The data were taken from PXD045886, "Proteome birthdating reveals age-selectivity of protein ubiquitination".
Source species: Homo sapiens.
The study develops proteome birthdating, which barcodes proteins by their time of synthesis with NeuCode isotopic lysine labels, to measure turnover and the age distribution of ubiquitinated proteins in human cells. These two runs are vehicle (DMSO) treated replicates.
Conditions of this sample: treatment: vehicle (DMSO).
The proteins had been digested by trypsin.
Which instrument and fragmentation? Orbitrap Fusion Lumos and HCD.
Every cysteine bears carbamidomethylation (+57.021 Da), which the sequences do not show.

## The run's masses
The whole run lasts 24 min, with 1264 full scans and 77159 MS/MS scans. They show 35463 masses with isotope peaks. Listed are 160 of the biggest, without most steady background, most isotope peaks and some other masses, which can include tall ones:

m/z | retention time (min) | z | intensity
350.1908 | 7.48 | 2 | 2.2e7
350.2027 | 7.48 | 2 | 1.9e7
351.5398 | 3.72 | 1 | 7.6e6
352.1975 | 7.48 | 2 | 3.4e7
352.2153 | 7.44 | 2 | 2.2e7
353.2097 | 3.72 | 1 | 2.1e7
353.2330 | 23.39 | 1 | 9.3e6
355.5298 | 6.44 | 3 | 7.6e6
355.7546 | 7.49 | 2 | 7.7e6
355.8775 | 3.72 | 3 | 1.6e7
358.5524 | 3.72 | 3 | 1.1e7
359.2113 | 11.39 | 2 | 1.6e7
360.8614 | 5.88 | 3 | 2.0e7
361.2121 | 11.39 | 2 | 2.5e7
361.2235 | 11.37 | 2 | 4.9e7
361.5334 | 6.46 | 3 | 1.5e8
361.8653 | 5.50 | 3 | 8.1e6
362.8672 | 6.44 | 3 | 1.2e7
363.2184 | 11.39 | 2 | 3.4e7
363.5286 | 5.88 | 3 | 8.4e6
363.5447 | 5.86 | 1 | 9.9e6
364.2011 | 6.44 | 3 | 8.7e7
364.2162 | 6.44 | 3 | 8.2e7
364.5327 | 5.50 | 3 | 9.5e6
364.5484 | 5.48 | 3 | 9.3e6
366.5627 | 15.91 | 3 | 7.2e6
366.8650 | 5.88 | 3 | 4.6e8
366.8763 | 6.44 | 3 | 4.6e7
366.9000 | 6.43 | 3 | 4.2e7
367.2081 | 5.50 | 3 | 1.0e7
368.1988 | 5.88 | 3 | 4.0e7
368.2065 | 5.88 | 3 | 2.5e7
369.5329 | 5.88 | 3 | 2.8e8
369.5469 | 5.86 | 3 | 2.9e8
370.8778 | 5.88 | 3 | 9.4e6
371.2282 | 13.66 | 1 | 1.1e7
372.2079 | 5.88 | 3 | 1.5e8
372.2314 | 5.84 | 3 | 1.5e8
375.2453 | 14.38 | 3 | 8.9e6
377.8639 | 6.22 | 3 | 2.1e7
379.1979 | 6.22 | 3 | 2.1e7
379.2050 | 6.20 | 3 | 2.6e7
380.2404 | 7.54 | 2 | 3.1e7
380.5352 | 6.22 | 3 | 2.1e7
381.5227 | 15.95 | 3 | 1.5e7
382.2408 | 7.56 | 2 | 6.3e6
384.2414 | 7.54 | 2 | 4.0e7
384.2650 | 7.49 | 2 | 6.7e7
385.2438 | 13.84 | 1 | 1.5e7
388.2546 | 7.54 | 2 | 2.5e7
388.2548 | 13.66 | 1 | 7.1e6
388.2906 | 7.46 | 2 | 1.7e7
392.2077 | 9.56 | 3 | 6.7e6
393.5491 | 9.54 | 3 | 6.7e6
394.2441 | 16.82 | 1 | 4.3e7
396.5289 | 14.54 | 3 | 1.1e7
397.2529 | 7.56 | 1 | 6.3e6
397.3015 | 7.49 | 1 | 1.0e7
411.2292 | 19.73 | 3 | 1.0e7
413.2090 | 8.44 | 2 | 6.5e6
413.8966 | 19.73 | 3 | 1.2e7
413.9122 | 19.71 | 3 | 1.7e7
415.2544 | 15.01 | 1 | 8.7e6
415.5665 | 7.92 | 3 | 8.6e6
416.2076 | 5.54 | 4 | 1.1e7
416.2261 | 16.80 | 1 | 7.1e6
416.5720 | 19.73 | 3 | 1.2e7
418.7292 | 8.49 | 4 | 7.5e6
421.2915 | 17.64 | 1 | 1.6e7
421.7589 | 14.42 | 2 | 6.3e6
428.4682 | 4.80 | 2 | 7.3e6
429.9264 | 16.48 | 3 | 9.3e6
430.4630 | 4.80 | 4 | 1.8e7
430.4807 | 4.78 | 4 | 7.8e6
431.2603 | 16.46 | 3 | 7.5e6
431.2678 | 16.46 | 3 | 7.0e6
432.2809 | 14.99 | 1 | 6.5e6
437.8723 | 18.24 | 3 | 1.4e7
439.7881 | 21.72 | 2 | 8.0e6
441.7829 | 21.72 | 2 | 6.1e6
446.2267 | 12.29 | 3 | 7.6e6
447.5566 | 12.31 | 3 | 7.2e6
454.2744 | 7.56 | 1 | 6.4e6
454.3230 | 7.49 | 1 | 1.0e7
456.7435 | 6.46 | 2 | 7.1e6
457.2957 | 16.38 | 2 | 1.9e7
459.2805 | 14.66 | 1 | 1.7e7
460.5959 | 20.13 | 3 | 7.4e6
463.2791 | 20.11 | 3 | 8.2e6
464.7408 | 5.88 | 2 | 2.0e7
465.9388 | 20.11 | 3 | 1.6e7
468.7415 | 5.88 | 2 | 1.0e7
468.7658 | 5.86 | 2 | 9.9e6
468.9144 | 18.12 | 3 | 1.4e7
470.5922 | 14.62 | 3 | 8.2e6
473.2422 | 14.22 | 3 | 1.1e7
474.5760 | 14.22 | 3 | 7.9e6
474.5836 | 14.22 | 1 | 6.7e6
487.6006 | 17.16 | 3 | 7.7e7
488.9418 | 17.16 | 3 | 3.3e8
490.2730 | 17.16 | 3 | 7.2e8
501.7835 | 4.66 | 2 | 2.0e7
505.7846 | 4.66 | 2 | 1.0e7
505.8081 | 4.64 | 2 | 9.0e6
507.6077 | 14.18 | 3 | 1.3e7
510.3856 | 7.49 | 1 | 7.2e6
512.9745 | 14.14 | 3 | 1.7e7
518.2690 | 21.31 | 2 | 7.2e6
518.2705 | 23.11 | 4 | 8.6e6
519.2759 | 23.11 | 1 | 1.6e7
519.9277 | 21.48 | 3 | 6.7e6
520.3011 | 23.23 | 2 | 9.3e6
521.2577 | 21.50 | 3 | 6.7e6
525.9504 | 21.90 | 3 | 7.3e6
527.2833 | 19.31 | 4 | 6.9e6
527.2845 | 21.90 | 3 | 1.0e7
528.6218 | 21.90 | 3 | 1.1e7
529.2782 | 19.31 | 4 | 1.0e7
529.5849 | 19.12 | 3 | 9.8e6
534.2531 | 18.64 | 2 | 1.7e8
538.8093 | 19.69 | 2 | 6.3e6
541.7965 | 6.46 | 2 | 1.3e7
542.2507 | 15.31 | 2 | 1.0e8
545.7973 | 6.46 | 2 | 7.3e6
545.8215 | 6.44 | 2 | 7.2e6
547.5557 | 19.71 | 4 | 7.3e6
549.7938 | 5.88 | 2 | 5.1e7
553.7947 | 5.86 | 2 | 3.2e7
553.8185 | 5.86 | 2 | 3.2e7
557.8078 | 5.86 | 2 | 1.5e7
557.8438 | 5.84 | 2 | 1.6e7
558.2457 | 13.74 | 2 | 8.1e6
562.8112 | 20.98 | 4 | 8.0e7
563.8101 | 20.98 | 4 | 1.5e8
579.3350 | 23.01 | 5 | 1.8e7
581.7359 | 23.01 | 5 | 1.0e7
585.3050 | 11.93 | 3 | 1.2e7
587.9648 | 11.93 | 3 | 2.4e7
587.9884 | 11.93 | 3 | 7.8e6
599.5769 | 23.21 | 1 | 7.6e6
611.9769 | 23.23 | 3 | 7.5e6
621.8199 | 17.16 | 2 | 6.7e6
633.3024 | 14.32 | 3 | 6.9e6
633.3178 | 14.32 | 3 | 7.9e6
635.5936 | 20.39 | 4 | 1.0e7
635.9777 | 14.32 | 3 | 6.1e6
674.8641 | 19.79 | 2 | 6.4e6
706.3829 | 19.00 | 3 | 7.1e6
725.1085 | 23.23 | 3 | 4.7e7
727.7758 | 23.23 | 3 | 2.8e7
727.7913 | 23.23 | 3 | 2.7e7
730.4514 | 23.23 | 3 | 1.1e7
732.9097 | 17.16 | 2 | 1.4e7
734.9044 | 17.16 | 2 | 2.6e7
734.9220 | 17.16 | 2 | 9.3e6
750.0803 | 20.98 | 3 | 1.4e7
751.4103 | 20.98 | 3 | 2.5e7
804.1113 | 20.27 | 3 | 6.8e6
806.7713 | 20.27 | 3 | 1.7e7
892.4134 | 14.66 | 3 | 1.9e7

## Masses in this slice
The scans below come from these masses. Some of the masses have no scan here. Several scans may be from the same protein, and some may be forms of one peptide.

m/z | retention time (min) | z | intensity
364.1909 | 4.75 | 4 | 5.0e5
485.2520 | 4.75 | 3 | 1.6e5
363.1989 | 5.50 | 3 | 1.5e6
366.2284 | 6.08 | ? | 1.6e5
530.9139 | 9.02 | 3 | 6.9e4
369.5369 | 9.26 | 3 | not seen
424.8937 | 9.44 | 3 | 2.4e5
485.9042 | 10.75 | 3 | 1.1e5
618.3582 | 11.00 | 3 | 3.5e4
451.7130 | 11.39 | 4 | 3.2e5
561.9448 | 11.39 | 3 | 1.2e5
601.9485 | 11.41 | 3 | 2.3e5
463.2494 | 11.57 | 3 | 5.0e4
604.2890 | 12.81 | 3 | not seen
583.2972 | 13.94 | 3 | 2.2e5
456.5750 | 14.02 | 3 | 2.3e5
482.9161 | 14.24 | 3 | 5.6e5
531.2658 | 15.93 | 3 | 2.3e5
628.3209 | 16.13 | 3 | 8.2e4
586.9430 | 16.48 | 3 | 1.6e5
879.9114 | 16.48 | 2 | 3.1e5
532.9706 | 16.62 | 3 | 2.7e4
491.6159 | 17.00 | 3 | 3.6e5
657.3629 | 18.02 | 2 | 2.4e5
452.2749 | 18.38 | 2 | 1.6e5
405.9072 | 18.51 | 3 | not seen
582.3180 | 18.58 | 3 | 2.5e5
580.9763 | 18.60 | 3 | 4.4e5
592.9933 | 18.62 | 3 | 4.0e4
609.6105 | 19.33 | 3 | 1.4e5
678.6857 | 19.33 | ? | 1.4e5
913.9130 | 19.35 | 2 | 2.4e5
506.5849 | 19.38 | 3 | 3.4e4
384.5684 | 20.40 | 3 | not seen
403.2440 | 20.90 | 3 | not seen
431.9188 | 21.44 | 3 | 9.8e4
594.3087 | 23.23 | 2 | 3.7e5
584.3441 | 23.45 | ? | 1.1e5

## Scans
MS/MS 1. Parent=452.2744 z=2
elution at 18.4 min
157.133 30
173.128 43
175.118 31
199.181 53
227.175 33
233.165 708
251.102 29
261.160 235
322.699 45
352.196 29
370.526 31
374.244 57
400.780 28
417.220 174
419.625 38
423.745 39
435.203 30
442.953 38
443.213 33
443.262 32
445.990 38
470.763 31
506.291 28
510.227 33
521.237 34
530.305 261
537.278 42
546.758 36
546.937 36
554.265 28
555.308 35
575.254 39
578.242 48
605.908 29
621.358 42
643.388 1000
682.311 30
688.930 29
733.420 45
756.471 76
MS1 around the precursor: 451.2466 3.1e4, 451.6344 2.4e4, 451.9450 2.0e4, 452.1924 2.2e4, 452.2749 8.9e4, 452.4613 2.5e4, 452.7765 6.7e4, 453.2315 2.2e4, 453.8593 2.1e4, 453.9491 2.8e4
Fragment annotation:
y1 +R: 175.118
y3 +QN: 417.220
y4 +I: 530.305
y5 +L: 643.388
y6 +I: 756.471
b2 +FI: 261.160
b3 +L: 374.244
a2: 233.165
int(IL-CO): 199.181
int(IL): 227.175
First choice: FILIQNR
Confidence: favoured
Competing matches: none close

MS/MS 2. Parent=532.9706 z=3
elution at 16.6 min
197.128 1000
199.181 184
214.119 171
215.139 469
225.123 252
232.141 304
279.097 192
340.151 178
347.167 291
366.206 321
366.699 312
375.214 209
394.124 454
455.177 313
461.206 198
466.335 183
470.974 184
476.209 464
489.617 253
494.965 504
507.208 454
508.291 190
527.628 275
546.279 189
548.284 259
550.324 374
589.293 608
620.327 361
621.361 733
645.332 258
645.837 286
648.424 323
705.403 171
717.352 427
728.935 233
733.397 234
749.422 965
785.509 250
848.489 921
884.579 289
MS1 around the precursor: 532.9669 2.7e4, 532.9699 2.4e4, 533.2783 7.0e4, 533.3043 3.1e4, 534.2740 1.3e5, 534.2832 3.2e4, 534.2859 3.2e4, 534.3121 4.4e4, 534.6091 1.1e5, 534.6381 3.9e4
Fragment annotation:
y2 +GR: 232.141
y6: 548.284
y7 +P: 645.332
First choice: RLLQRERPSAASGR
Confidence: outside chance
Competing matches: none close

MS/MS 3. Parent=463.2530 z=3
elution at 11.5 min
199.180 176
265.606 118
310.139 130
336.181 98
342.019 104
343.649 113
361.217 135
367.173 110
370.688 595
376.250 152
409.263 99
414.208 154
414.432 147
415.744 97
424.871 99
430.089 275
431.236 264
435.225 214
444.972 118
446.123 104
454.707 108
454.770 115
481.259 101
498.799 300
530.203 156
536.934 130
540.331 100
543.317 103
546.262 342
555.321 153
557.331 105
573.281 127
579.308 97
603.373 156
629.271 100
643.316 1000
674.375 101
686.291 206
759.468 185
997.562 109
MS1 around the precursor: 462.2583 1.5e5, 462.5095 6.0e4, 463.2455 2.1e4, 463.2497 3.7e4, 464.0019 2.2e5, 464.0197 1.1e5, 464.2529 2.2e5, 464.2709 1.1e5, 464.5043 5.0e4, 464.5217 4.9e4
Fragment annotation:
y3 +PQK[+4.0251]: 376.250
y5 +NL: 603.373
y7 +GV: 759.468
b5: 530.203
b5++: 265.606
b6 +V: 629.271
b7 +G: 686.291
b7++: 343.649
b11-H2O++: 546.262
First choice: AHSSM[+15.9949]VGVNLPQK[+4.0251]
Confidence: outside chance
Competing matches: none close
Protein: Phosphoglycerate kinase 1 (PGK1, P00558), if the peptide is right

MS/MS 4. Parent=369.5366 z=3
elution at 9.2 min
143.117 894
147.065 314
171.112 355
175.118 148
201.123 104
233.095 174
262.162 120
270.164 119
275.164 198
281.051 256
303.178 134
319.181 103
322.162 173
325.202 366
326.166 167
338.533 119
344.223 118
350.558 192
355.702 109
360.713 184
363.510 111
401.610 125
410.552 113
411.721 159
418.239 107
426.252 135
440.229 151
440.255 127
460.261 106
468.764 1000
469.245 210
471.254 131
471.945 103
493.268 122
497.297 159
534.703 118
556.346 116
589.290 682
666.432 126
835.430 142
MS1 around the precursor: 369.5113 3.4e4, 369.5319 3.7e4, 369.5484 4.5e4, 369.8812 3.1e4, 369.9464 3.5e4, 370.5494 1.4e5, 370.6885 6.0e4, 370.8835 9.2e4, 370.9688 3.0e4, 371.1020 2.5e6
Fragment annotation: no assignments
First choice: no peptide assigned

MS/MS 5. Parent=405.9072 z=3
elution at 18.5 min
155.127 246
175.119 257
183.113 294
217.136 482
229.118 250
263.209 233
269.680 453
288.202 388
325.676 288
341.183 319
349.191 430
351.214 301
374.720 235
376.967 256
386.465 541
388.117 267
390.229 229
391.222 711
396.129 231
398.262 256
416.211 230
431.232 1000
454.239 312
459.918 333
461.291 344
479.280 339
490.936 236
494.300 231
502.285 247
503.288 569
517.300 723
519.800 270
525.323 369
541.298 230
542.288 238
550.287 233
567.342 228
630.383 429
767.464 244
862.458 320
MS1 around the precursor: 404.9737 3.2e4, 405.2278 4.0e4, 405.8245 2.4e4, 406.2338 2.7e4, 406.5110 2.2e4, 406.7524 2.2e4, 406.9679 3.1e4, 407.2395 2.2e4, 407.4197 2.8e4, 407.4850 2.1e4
Fragment annotation:
y2 +HK[+4.0251]: 288.202
y5 +TGA: 517.300
y6 +I: 630.383
y9++ +MIL: 494.300
b2 +EV: 229.118
First choice: EVMILITGAHK[+4.0251]
Confidence: uncertain
Competing matches: none close
Protein: Glucosamine-6-phosphate deaminase 1 (GNPDA1, P46926) (or a close relative), if the peptide is right

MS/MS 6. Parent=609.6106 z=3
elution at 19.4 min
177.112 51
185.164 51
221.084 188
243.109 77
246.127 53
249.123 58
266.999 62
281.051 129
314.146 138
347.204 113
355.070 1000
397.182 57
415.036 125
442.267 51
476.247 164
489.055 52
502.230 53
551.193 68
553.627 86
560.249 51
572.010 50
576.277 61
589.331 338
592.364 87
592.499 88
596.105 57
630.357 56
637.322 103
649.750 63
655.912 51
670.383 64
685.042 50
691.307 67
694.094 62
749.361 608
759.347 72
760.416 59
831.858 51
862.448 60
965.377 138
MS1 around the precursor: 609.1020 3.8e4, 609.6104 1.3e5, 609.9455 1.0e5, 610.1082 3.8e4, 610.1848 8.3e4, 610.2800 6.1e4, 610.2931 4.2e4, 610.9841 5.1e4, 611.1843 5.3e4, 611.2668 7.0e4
Fragment annotation:
y3 +TAR: 347.204
y4 +E: 476.247
y5 +L: 589.331
y6 +C: 749.361
y7 +I: 862.448
b4: 243.109
b5 +A: 314.146
b8 +TFE: 691.307
b10 +CN: 965.377
y9-NH3++: 560.249
b6-H2O: 397.182
int(FECN): 551.193
First choice: GGAGATFECNICLETAR
Confidence: secure
Competing matches: none close
Protein: E3 ubiquitin-protein ligase RNF5 (RNF5, Q99942)

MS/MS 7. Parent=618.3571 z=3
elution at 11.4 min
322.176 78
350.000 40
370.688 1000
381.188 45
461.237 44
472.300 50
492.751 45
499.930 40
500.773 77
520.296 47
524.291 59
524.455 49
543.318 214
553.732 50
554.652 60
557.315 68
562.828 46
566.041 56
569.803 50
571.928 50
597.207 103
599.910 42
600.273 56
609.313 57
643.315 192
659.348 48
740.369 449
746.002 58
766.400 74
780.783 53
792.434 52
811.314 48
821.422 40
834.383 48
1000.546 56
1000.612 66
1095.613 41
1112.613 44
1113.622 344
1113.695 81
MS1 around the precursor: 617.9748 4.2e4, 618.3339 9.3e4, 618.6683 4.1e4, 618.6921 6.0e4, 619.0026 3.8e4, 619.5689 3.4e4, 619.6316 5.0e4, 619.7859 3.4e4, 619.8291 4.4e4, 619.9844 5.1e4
Fragment annotation: no assignments
First choice: no peptide assigned

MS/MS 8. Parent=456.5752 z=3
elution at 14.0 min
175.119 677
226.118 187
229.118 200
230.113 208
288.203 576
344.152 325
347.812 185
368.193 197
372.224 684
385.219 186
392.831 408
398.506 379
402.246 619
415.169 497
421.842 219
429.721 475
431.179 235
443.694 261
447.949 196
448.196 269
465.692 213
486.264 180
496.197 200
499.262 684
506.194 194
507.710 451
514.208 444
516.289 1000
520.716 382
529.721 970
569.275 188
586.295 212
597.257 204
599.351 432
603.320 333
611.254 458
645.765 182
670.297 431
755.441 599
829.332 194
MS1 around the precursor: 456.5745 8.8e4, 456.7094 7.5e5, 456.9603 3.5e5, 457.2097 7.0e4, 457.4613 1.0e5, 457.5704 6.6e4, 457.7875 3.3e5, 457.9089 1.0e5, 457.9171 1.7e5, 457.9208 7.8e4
Fragment annotation:
y3 +PQK: 372.224
y5 +NL: 599.351
y7 +GV: 755.441
b5: 514.208
b7 +VG: 670.297
b5-H2O: 496.197
First choice: AHSSMVGVNLPQK
Confidence: probable
Competing matches: none close
Protein: Phosphoglycerate kinase 1 (PGK1, P00558)

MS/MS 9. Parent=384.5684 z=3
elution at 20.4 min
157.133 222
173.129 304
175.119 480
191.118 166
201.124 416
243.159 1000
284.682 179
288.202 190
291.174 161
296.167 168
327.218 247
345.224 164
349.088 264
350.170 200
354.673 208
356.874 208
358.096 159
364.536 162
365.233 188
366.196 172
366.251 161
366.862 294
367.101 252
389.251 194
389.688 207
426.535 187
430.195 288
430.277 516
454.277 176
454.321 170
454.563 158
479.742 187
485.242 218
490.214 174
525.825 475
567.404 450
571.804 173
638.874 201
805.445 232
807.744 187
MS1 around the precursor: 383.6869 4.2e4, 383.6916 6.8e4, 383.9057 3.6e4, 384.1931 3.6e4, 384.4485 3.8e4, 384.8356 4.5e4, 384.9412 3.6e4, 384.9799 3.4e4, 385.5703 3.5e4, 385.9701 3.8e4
Fragment annotation:
y1 +R: 175.119
y4 +GVV: 430.277
y10++: 525.825
b6-H2O++: 296.167
First choice: TSGHLLLGVVR
Confidence: uncertain
Competing matches: none close
Protein: Double-strand-break repair protein rad21-like protein 1 (RAD21L1, Q9H4I0) (or a close relative), if the peptide is right

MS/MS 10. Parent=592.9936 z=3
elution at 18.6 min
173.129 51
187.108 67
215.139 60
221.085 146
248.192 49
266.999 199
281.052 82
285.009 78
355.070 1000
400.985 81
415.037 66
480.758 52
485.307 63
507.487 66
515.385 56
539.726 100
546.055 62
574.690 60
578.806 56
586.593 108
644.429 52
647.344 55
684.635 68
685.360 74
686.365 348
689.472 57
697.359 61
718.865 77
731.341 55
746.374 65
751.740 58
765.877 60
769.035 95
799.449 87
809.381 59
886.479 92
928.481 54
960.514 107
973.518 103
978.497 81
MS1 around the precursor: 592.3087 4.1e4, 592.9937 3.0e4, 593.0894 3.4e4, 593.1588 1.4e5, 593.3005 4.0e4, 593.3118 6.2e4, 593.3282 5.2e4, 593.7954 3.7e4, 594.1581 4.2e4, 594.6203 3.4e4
Fragment annotation:
y6: 686.365
y7 +I: 799.449
y8 +S: 886.479
y9 +S: 973.518
b5: 515.385
b6 +E: 644.429
b12++: 647.344
b9-H2O: 960.514
b9-H2O++: 480.758
First choice: K[+4.0251]VIGIECSSISDYAVK[+4.0251]
Confidence: probable
Competing matches: none close
Protein: Protein arginine N-methyltransferase 1 (PRMT1, Q99873)

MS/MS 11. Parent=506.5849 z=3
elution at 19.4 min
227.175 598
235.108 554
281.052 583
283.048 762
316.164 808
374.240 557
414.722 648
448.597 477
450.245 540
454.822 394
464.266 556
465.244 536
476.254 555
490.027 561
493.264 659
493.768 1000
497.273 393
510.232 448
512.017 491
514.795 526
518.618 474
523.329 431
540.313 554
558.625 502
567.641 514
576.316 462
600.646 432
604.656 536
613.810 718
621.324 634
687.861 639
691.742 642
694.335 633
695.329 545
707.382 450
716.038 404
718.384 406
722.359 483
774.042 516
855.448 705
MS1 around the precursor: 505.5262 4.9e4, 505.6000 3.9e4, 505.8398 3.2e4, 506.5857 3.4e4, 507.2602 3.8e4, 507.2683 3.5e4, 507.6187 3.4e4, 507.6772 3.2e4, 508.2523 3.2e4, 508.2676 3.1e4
Fragment annotation:
y3 +FQR: 450.245
y5 +YK[+114.0429]: 855.448
y8++ +EEI: 613.810
y6-NH3++: 476.254
y10-NH3++: 722.359
First choice: GSFEEIYK[+114.0429]FQR
Confidence: probable
Competing matches: none close
Protein: Ras-related protein R-Ras2 (RRAS2, P62070)

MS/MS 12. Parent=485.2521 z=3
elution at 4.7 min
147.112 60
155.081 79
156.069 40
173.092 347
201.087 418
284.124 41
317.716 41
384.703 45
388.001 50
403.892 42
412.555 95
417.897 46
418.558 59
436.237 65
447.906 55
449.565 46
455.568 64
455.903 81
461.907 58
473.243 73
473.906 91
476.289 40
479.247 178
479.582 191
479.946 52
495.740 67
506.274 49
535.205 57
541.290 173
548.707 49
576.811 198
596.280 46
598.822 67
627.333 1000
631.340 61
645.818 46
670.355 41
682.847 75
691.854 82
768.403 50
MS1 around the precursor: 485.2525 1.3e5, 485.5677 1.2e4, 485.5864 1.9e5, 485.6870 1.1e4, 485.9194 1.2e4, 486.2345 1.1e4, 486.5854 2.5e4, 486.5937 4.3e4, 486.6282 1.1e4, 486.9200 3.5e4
Fragment annotation:
y1 +K: 147.112
y6: 631.340
y7 +H: 768.403
y7++: 384.703
y9++ +AK[+114.0429]: 541.290
y10++ +A: 576.811
y11++ +T: 627.333
y11+++: 418.558
y12++ +E: 691.854
b2 +AE: 201.087
y12-H2O++: 682.847
b3-H2O: 284.124
a2: 173.092
parent-H2O+++: 479.247
parent-H2O+++ 13C: 479.582
First choice: AETAAK[+114.0429]HGEAQVK
Confidence: secure
Competing matches: none close
Protein: Phosphoglycerate mutase 1 (PGAM1, P18669) (or a close relative)

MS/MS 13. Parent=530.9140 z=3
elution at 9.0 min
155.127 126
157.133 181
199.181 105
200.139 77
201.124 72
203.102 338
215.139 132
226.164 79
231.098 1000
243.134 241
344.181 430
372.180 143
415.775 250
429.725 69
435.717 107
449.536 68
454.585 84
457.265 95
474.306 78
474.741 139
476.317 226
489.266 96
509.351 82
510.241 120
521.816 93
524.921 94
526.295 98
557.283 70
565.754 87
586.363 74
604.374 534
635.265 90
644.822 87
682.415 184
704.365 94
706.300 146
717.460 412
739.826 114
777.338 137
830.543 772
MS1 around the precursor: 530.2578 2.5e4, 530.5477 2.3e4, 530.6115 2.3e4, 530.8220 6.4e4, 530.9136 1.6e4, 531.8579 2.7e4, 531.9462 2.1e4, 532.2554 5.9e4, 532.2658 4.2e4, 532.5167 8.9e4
Fragment annotation:
y5: 635.265
y6 +A: 706.300
y7 +A: 777.338
y8++ +K[+114.0429]: 510.241
b2 +LE: 243.134
b3 +E: 372.180
y9-H2O++: 565.754
a2: 215.139
a3: 344.181
First choice: LEEAEK[+114.0429]AADESER
Confidence: secure
Competing matches: none close
Protein: Tropomyosin alpha-4 chain (TPM4, P67936) (or a close relative)

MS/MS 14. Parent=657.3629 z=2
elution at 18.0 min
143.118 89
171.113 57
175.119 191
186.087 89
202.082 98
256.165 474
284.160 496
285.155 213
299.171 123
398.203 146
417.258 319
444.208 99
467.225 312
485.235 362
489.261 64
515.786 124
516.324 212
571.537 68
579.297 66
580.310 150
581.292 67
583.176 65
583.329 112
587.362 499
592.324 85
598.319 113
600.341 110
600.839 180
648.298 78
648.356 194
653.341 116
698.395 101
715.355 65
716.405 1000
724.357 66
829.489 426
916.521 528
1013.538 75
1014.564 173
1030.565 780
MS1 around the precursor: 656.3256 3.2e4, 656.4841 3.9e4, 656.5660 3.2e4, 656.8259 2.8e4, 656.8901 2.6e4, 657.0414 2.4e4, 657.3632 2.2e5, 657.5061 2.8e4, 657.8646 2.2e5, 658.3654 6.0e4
Fragment annotation:
y1 +R: 175.119
y2 +K[+114.0429]: 417.258
y3 +V: 516.324
y4 +A: 587.362
y5 +E: 716.405
y6 +L: 829.489
y7 +S: 916.521
y8 +N: 1030.565
y8++: 515.786
y10++ +GL: 600.839
b3 +[+42.0106]-AGL: 284.160
b4 +N: 398.203
b5 +S: 485.235
b6 +L: 598.319
y5-H2O: 698.395
y8-NH3: 1013.538
y10-NH3++: 592.324
b5-H2O: 467.225
b6-H2O: 580.310
b6-NH3: 581.292
a3: 256.165
parent-H2O++: 648.356
int(GL-CO): 143.118
int(GL): 171.113
int(NS): 202.082
int(GLN): 285.155
int(NSLE): 444.208
First choice: [+42.0106]-AGLNSLEAVK[+114.0429]R
Confidence: secure
Competing matches: none close
Protein: Tropomyosin alpha-4 chain (TPM4, P67936)

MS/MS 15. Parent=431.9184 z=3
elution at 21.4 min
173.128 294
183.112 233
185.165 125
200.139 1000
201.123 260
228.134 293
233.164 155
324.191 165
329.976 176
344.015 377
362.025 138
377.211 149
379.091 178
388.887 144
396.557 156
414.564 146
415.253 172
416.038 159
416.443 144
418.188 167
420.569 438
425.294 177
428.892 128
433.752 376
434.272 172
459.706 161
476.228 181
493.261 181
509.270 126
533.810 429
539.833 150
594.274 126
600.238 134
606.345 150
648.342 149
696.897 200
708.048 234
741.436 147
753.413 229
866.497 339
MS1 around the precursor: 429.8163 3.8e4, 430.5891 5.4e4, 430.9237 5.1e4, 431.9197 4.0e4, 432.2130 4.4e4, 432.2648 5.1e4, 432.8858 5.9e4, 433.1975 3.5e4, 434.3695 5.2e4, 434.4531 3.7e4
Fragment annotation:
y4: 493.261
y5 +L: 606.345
y6 +F: 753.413
y6++: 377.211
y7 +L: 866.497
y7++: 433.752
y9++ +TV: 533.810
b2 +NI: 228.134
a2: 200.139
First choice: NITVLFLHSNK[+8.0142]
Confidence: secure
Competing matches: none close
Protein: Erbin (ERBIN, Q96RT1)

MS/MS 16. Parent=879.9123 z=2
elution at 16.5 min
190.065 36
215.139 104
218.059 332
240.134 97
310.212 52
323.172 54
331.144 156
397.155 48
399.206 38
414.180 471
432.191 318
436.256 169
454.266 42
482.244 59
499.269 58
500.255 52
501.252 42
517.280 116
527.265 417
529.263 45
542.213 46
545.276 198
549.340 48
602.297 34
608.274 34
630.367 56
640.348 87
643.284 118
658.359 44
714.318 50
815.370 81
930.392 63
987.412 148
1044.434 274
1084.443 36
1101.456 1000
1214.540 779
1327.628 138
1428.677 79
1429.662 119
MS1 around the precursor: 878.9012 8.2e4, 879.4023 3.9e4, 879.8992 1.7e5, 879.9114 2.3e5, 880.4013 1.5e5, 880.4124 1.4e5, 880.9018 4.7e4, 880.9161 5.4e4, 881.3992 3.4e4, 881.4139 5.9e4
Fragment annotation:
y5: 643.284
y6 +A: 714.318
y7 +T: 815.370
y8 +D: 930.392
y9 +G: 987.412
y10 +G: 1044.434
y11 +G: 1101.456
y12 +I: 1214.540
y13 +I: 1327.628
y14 +T: 1428.677
b2 +GC: 218.059
b3 +I: 331.144
b4 +T: 432.191
b5 +I: 545.276
b6 +I: 658.359
y11-NH3: 1084.443
b4-H2O: 414.180
b5-H2O: 527.265
b6-H2O: 640.348
a2: 190.065
a5: 517.280
a6: 630.367
int(IT): 215.139
First choice: GCITIIGGGDTATCCAK[+4.0251]
Confidence: secure
Competing matches: none close
Protein: Phosphoglycerate kinase 1 (PGK1, P00558)

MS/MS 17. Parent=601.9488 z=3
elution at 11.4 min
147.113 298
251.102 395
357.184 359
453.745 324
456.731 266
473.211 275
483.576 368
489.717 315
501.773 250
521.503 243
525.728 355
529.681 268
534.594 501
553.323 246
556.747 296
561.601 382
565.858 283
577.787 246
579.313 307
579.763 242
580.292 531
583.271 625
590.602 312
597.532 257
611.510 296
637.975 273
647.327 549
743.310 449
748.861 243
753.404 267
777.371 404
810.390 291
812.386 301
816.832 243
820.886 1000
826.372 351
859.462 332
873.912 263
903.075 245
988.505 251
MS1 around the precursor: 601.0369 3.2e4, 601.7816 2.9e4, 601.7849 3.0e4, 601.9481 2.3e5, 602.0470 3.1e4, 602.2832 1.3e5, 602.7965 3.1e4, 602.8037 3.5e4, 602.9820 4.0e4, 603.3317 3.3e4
Fragment annotation:
y1 +K: 147.113
y5: 647.327
y6 +Y: 810.390
y11++: 777.371
y12++ +S: 820.886
b2 +YS: 251.102
First choice: YSEKEDK[+114.0429]YEEEIK
Confidence: favoured
Competing matches: YSEK[+114.0429]EDKYEEEIK - outside chance
The doubt is over which residue is modified.
Protein: Tropomyosin alpha-4 chain (TPM4, P67936)

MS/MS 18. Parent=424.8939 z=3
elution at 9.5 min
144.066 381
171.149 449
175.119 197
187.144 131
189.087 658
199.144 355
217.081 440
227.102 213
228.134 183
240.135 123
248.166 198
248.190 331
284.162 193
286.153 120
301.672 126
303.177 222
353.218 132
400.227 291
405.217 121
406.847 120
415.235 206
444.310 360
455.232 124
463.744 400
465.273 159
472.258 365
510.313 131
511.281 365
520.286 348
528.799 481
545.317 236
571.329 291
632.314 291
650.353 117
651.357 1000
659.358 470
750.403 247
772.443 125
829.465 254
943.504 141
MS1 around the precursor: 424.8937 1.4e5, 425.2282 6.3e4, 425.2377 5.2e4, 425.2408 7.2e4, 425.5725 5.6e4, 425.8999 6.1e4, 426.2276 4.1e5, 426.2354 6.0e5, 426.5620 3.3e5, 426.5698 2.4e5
Fragment annotation:
y1 +R: 175.119
y2 +Q: 303.177
y3 +K[+114.0429]: 545.317
y4 +N: 659.358
y5 +L: 772.443
y6 +G: 829.465
y6++: 415.235
y7 +N: 943.504
y7++: 472.258
y8++ +I: 528.799
b2 +DT: 217.081
y2-NH3: 286.153
y7-NH3++: 463.744
y8-NH3++: 520.286
a2: 189.087
int(IN): 228.134
First choice: DTINGLNK[+114.0429]QR
Confidence: secure
Competing matches: none close
Protein: Peptide-N(4)-(N-acetyl-beta-glucosaminyl)asparagine amidase (NGLY1, Q96IV0)

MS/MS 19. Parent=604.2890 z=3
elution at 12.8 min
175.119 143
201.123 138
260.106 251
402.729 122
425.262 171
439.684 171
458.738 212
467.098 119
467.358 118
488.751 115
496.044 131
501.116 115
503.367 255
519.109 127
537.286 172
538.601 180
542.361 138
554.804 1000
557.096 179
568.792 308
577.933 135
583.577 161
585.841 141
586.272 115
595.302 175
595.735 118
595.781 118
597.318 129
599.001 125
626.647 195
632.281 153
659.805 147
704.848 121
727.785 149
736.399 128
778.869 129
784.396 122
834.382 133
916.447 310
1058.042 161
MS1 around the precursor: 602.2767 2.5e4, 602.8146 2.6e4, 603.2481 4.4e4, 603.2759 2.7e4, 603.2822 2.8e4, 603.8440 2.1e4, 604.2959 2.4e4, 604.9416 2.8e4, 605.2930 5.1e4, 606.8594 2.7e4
Fragment annotation:
y1 +R: 175.119
y8++: 488.751
b9: 834.382
b12-NH3++: 586.272
First choice: ASGVGSSCKRPTVCMGR picked at isotope +1
Confidence: uncertain
Competing matches: none close

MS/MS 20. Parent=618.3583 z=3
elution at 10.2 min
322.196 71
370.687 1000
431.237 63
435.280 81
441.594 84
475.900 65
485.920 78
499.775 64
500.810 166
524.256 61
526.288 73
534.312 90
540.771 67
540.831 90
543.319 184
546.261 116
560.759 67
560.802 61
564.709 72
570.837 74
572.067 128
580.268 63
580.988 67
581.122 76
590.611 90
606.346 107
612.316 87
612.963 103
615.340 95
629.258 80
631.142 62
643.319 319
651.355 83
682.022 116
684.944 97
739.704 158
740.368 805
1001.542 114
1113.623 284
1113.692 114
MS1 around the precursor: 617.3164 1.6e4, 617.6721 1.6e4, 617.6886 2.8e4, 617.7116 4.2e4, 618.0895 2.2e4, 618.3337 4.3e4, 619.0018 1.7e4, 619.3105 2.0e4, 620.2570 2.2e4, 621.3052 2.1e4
Fragment annotation: no assignments
First choice: not identified

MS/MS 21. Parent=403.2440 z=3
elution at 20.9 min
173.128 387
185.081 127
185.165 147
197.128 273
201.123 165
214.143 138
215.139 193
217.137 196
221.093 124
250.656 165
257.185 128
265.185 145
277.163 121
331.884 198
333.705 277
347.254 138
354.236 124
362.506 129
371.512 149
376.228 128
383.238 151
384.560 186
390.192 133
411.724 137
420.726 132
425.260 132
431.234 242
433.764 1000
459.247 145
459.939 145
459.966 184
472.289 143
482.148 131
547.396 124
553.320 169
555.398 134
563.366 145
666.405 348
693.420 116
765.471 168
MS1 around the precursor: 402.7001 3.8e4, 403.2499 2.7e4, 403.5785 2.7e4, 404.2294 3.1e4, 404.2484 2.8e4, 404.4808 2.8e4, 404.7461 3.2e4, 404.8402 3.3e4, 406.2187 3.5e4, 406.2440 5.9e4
Fragment annotation:
y4: 553.320
y4++: 277.163
y5 +L: 666.405
y5++: 333.705
y6 +V: 765.471
y6++: 383.238
y7++ +T: 433.764
a2: 215.139
First choice: ELVTVLLQHR
Confidence: probable
Competing matches: none close
Protein: Acyl-CoA-binding domain-containing protein 6 (ACBD6, Q9BR61)

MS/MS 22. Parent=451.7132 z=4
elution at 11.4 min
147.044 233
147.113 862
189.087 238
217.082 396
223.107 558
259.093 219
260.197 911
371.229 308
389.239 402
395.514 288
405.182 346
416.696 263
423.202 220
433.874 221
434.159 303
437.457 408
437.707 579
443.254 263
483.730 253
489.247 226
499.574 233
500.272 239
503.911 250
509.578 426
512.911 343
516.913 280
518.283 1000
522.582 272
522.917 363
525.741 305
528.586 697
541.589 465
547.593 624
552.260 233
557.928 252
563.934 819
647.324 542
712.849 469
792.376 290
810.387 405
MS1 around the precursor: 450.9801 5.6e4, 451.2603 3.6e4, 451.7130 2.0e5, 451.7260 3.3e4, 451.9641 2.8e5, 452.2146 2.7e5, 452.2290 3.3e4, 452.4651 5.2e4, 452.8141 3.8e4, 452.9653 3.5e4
Fragment annotation:
y1 +K: 147.113
y2 +I: 260.197
y3 +E: 389.239
y4 +E: 518.283
y5 +E: 647.324
y6 +Y: 810.387
y10++: 712.849
y12+++ +SE: 547.593
y3-H2O: 371.229
y4-H2O: 500.272
y6-H2O: 792.376
a2: 223.107
int(SE-CO): 189.087
int(SE): 217.082
int(EE): 259.093
First choice: YSEK[+114.0429]EDKYEEEIK
Confidence: favoured
Competing matches: YSEKEDK[+114.0429]YEEEIK - outside chance
The doubt is over which residue is modified.
Protein: Tropomyosin alpha-4 chain (TPM4, P67936)

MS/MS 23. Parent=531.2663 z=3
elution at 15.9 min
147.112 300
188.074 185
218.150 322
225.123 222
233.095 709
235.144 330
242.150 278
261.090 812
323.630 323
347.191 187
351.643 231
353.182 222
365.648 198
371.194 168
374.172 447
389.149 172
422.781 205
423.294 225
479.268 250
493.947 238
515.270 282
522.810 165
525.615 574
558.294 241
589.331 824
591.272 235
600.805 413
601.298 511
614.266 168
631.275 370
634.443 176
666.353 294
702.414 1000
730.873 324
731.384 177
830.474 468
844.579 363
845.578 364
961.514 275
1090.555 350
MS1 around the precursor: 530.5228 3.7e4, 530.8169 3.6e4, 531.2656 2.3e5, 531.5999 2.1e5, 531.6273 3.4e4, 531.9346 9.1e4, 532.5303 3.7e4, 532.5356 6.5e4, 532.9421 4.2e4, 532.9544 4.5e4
Fragment annotation:
y1 +K: 147.112
y2 +A: 218.150
y3 +E: 347.191
y4 +K[+114.0429]: 589.331
y5 +L: 702.414
y6 +Q: 830.474
y7 +M: 961.514
y8 +E: 1090.555
y10++ +IQ: 666.353
y11++ +E: 730.873
b2 +ME: 261.090
b3 +I: 374.172
b5 +QE: 631.275
y9-H2O++: 600.805
y9-NH3++: 601.298
a2: 233.095
int(IQ): 242.150
int(EIQ-H2O): 353.182
int(EIQ): 371.194
int(QEM): 389.149
First choice: MEIQEMQLK[+114.0429]EAK
Confidence: favoured
Competing matches: MELQEMQLK[+114.0429]EAK - outside chance
The I/L forms fit the peaks equally well.
Protein: Tropomyosin alpha-4 chain (TPM4, P67936) (or a close relative)

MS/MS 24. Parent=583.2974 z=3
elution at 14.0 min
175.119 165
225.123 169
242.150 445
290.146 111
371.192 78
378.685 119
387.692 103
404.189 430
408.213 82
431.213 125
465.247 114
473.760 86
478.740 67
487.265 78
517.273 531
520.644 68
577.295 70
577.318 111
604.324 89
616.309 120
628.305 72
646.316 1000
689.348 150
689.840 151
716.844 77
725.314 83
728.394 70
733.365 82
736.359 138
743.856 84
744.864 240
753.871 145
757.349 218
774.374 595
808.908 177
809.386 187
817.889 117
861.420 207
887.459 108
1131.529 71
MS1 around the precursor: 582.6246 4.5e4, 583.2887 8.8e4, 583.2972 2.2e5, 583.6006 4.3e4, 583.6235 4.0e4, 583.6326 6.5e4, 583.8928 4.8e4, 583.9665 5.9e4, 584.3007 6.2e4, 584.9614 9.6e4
Fragment annotation: no assignments
First choice: unknown

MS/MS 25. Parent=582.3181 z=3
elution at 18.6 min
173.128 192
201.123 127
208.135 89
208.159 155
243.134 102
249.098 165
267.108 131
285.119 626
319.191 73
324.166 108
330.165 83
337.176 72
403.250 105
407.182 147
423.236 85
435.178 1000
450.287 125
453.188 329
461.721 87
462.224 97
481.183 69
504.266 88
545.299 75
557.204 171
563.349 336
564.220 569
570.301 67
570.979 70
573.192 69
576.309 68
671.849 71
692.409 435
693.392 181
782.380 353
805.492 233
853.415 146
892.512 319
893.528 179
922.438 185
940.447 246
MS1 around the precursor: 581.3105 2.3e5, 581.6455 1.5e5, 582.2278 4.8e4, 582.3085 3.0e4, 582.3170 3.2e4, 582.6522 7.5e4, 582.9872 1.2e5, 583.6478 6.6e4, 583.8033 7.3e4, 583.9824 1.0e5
Fragment annotation:
y2 +GK[+4.0251]: 208.159
y4 +LE: 450.287
y6 +EL: 692.409
y7 +L: 805.492
y7++: 403.250
y8 +S: 892.512
b3 +VSH: 324.166
b4 +V: 423.236
b9: 782.380
b10 +A: 853.415
b11 +S: 940.447
y3-H2O: 319.191
b11-H2O: 922.438
b11-H2O++: 461.721
parent-H2O+++: 576.309
int(SLE): 330.165
b11-H2O++ 13C: 462.224
First choice: VSHVSTGGGASLELLEGK[+4.0251]
Confidence: probable
Competing matches: none close
Protein: Phosphoglycerate kinase 1 (PGK1, P00558) (or a close relative)

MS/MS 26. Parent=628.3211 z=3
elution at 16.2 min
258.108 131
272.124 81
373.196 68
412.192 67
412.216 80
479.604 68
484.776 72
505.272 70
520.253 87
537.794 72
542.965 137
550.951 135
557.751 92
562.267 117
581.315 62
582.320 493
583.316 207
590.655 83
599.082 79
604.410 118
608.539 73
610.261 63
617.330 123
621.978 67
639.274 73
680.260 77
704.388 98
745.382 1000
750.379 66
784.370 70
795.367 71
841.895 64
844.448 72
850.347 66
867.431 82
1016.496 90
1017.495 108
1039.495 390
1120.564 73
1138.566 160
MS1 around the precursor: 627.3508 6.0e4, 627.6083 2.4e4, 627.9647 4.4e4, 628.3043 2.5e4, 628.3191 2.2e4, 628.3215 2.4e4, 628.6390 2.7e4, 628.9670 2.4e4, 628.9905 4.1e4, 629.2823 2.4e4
Fragment annotation: no assignments
First choice: unknown

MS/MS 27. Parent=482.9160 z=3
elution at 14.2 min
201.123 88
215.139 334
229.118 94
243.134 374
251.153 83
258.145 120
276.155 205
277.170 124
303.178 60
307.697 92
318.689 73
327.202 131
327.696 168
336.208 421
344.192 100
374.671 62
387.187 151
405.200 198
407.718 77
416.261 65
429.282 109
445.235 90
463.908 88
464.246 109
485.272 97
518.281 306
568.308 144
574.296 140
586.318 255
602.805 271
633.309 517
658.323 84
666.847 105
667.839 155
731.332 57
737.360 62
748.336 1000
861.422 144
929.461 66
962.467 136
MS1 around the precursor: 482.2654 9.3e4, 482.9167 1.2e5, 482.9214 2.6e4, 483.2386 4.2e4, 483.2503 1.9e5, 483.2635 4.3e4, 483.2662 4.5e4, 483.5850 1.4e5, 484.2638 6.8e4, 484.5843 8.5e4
Fragment annotation:
y2 +EK: 276.155
y3 +E: 405.200
y4 +L: 518.281
y5 +D: 633.309
y6 +D: 748.336
y6++: 374.671
y7 +I: 861.422
y8 +T: 962.467
y9++ +K[+114.0429]: 602.805
b2 +LE: 243.134
b3 +K[+114.0429]: 485.272
b4 +T: 586.318
b6++ +ID: 407.718
b7 +D: 929.461
y2-H2O: 258.145
y3-H2O: 387.187
y10-H2O++: 658.323
b4-H2O: 568.308
a2: 215.139
int(ID-CO): 201.123
int(ID): 229.118
int(K[+114.0429]T): 344.192
First choice: LEK[+114.0429]TIDDLEEK
Confidence: secure
Competing matches: none close
Protein: Tropomyosin alpha-4 chain (TPM4, P67936)

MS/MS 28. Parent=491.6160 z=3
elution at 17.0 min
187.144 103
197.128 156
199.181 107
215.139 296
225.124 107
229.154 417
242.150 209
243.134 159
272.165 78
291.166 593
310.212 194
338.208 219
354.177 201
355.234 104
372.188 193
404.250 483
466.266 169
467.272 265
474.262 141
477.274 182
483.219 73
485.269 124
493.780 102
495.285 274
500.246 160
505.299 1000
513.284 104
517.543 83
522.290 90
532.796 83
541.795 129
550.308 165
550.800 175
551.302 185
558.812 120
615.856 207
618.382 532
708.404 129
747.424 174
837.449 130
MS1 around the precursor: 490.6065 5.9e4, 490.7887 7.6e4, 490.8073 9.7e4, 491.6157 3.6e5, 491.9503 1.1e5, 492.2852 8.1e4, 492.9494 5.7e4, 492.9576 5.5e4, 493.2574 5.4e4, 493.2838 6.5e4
Fragment annotation:
y3 +GSK: 291.166
y4 +I: 404.250
y5 +T: 505.299
y6 +L: 618.382
y7 +E: 747.424
y8++ +K[+114.0429]: 495.285
y10++ +IQ: 615.856
b2 +EL: 243.134
y9-H2O++: 550.308
y9-NH3++: 550.800
b2-H2O: 225.124
b3-H2O: 338.208
b4-H2O: 466.266
b5-H2O: 708.404
b6-H2O: 837.449
a2: 215.139
int(IQ): 242.150
int(K[+114.0429]E-H2O): 354.177
int(LIQ): 355.234
int(K[+114.0429]E): 372.188
int(K[+114.0429]EL): 485.269
int(QK[+114.0429]E): 500.246
y9-NH3++ 13C: 551.302
First choice: ELIQK[+114.0429]ELTIGSK
Confidence: secure
Competing matches: none close
Protein: Protein S100-A6 (S100A6, P06703)

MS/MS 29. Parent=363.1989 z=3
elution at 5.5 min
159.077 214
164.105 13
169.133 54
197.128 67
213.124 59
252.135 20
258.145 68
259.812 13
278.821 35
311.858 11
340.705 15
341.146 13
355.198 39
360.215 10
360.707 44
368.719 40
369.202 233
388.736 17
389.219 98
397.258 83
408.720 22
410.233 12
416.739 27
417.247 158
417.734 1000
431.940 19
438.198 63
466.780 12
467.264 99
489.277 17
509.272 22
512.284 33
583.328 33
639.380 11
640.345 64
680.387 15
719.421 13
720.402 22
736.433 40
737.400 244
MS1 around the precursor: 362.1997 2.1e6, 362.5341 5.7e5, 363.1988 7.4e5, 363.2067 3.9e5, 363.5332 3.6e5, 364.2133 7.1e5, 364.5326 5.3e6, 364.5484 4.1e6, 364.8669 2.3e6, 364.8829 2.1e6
Fragment annotation: no assignments
First choice: no peptide assigned

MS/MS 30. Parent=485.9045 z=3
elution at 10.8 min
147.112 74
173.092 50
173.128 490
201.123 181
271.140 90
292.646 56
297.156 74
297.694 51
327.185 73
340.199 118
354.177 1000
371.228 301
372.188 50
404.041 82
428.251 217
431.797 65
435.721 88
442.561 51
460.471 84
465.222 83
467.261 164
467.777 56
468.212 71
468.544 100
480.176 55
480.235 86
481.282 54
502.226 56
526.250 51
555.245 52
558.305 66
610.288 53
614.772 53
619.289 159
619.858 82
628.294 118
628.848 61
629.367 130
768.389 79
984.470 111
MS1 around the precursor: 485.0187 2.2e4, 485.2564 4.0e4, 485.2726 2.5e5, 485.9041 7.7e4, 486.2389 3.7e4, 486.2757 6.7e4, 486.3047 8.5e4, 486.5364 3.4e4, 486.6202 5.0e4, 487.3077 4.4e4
Fragment annotation:
y1 +K: 147.112
y4 +YSE: 526.250
y5 +K[+114.0429]: 768.389
y7 +SE: 984.470
y10++ +EAA: 628.294
b2 +SL: 201.123
y3-H2O++: 173.092
y10-H2O++: 619.289
a2: 173.128
First choice: SLEAASEK[+114.0429]YSEK
Confidence: probable
Competing matches: SLEAASEKYSEK[+114.0429] - outside chance
The doubt is over which residue is modified.
Protein: Tropomyosin alpha-4 chain (TPM4, P67936)

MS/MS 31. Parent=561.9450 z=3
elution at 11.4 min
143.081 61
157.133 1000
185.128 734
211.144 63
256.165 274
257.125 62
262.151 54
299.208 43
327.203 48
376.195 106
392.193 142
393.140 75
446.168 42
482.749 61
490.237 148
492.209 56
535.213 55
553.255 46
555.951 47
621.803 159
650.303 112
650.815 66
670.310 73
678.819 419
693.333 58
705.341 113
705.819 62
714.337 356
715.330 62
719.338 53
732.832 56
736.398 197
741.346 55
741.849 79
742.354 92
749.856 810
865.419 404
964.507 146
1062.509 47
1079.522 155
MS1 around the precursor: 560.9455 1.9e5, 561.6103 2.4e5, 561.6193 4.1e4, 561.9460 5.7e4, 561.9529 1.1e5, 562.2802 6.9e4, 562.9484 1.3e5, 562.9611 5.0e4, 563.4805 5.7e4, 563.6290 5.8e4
Fragment annotation: no assignments
First choice: no confident match

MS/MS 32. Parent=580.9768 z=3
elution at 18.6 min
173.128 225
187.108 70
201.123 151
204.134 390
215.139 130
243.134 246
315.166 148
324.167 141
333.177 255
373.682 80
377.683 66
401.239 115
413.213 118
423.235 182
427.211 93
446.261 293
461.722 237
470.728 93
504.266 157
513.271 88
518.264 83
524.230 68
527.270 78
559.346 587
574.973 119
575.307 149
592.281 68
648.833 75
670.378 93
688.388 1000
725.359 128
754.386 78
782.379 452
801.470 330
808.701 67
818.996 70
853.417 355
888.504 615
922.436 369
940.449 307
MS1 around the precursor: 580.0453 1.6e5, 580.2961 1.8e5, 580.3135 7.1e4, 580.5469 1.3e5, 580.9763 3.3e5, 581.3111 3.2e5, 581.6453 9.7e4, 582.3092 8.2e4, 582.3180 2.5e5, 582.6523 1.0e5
Compared with scan 25, this peptide measures about 4.02 Da lighter. Recurring here: scan 25's b3, b4, b9, b10 and b11. Moved by the same mass, divided by the ion's charge: that scan's y2 to 204.134, y4 to 446.261, y6 to 688.388, y7 to 801.470, y7++ to 401.239.
Fragment annotation:
y2 +GK: 204.134
y3 +E: 333.177
y4 +L: 446.261
y5 +L: 559.346
y6 +E: 688.388
y7 +L: 801.470
y7++: 401.239
y8 +S: 888.504
b2 +VS: 187.108
b3 +H: 324.167
b4 +V: 423.235
b8: 725.359
b9 +G: 782.379
b10 +A: 853.417
b10++: 427.211
b11 +S: 940.449
b11++: 470.728
b12++ +L: 527.270
y3-H2O: 315.166
y6-H2O: 670.378
b11-H2O: 922.436
b11-H2O++: 461.722
b12-H2O++: 518.264
a9: 754.386
parent-H2O+++: 574.973
int(SL-CO): 173.128
int(SL): 201.123
int(LE-CO): 215.139
int(LE): 243.134
parent-H2O+++ 13C: 575.307
First choice: VSHVSTGGGASLELLEGK
Confidence: secure
Competing matches: none close
Protein: Phosphoglycerate kinase 1 (PGK1, P00558) (or a close relative)

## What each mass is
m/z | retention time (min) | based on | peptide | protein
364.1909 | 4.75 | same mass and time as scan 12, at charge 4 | AETAAK[+114.0429]HGEAQVK | PGAM1 (or a close relative)
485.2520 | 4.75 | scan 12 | AETAAK[+114.0429]HGEAQVK | PGAM1 (or a close relative)
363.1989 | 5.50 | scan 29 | unknown | -
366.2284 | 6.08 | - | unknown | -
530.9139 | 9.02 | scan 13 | LEEAEK[+114.0429]AADESER | TPM4 (or a close relative)
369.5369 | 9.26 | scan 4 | unknown | -
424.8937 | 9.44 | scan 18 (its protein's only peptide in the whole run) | DTINGLNK[+114.0429]QR | NGLY1 (rests on one peptide)
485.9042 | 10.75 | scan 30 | SLEAASEK[+114.0429]YSEK (site uncertain) | TPM4
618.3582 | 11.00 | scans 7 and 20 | unknown | -
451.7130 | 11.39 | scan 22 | YSEK[+114.0429]EDKYEEEIK (site uncertain) | TPM4
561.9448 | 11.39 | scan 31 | unknown | -
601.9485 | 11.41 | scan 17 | YSEKEDK[+114.0429]YEEEIK (site uncertain) | TPM4
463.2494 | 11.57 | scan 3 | AHSSM[+15.9949]VGVNLPQK[+4.0251] (only a guess) | PGK1, if the peptide is right
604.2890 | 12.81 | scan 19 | ASGVGSSCKRPTVCMGR picked at isotope +1 (only a guess) | -
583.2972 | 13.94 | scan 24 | unknown | -
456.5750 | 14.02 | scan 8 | AHSSMVGVNLPQK | PGK1
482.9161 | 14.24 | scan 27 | LEK[+114.0429]TIDDLEEK | TPM4
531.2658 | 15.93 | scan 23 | MEIQEMQLK[+114.0429]EAK (I or L uncertain) | TPM4 (or a close relative)
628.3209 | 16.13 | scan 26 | unknown | -
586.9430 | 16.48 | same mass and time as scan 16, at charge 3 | GCITIIGGGDTATCCAK[+4.0251] | PGK1
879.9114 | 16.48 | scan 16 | GCITIIGGGDTATCCAK[+4.0251] | PGK1
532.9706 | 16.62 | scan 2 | RLLQRERPSAASGR (only a guess) | -
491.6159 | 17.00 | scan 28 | ELIQK[+114.0429]ELTIGSK | S100A6
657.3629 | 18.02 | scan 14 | [+42.0106]-AGLNSLEAVK[+114.0429]R | TPM4
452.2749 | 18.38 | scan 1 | FILIQNR (uncertain) | -
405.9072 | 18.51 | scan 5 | EVMILITGAHK[+4.0251] (only a guess) | GNPDA1 (or a close relative), if the peptide is right
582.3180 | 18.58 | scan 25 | VSHVSTGGGASLELLEGK[+4.0251] | PGK1 (or a close relative)
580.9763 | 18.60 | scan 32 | VSHVSTGGGASLELLEGK | PGK1 (or a close relative)
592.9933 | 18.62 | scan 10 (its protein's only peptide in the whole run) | K[+4.0251]VIGIECSSISDYAVK[+4.0251] | PRMT1 (rests on one peptide)
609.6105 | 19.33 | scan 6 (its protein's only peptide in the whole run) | GGAGATFECNICLETAR | RNF5 (rests on one peptide)
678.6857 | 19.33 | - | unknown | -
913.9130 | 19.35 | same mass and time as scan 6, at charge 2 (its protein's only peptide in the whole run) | GGAGATFECNICLETAR | RNF5 (rests on one peptide)
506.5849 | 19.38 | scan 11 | GSFEEIYK[+114.0429]FQR | RRAS2
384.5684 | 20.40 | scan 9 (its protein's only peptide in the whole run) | TSGHLLLGVVR (only a guess) | RAD21L1 (or a close relative), if the peptide is right (rests on one peptide)
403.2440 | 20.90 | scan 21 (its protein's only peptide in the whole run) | ELVTVLLQHR | ACBD6 (rests on one peptide)
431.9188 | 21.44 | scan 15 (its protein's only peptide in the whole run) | NITVLFLHSNK[+8.0142] | ERBIN (rests on one peptide)
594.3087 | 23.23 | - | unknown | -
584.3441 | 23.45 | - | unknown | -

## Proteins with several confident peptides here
- Scans 8, 16, 25 and 32: 3 peptides of Phosphoglycerate kinase 1 (PGK1, P00558). These scans cover residues 172-184, 366-382 and 389-406 of its 417 residues. 1 of the peptides could also come from a close relative. Scan 3 may belong here too.
- Scans 13, 14, 17, 22, 23, 27 and 30: 6 peptides of Tropomyosin alpha-4 chain (TPM4, P67936). These scans cover residues 2-12, 77-89, 105-116, 170-190 and 213-223 of its 248 residues. 2 of the peptides could also come from a close relative.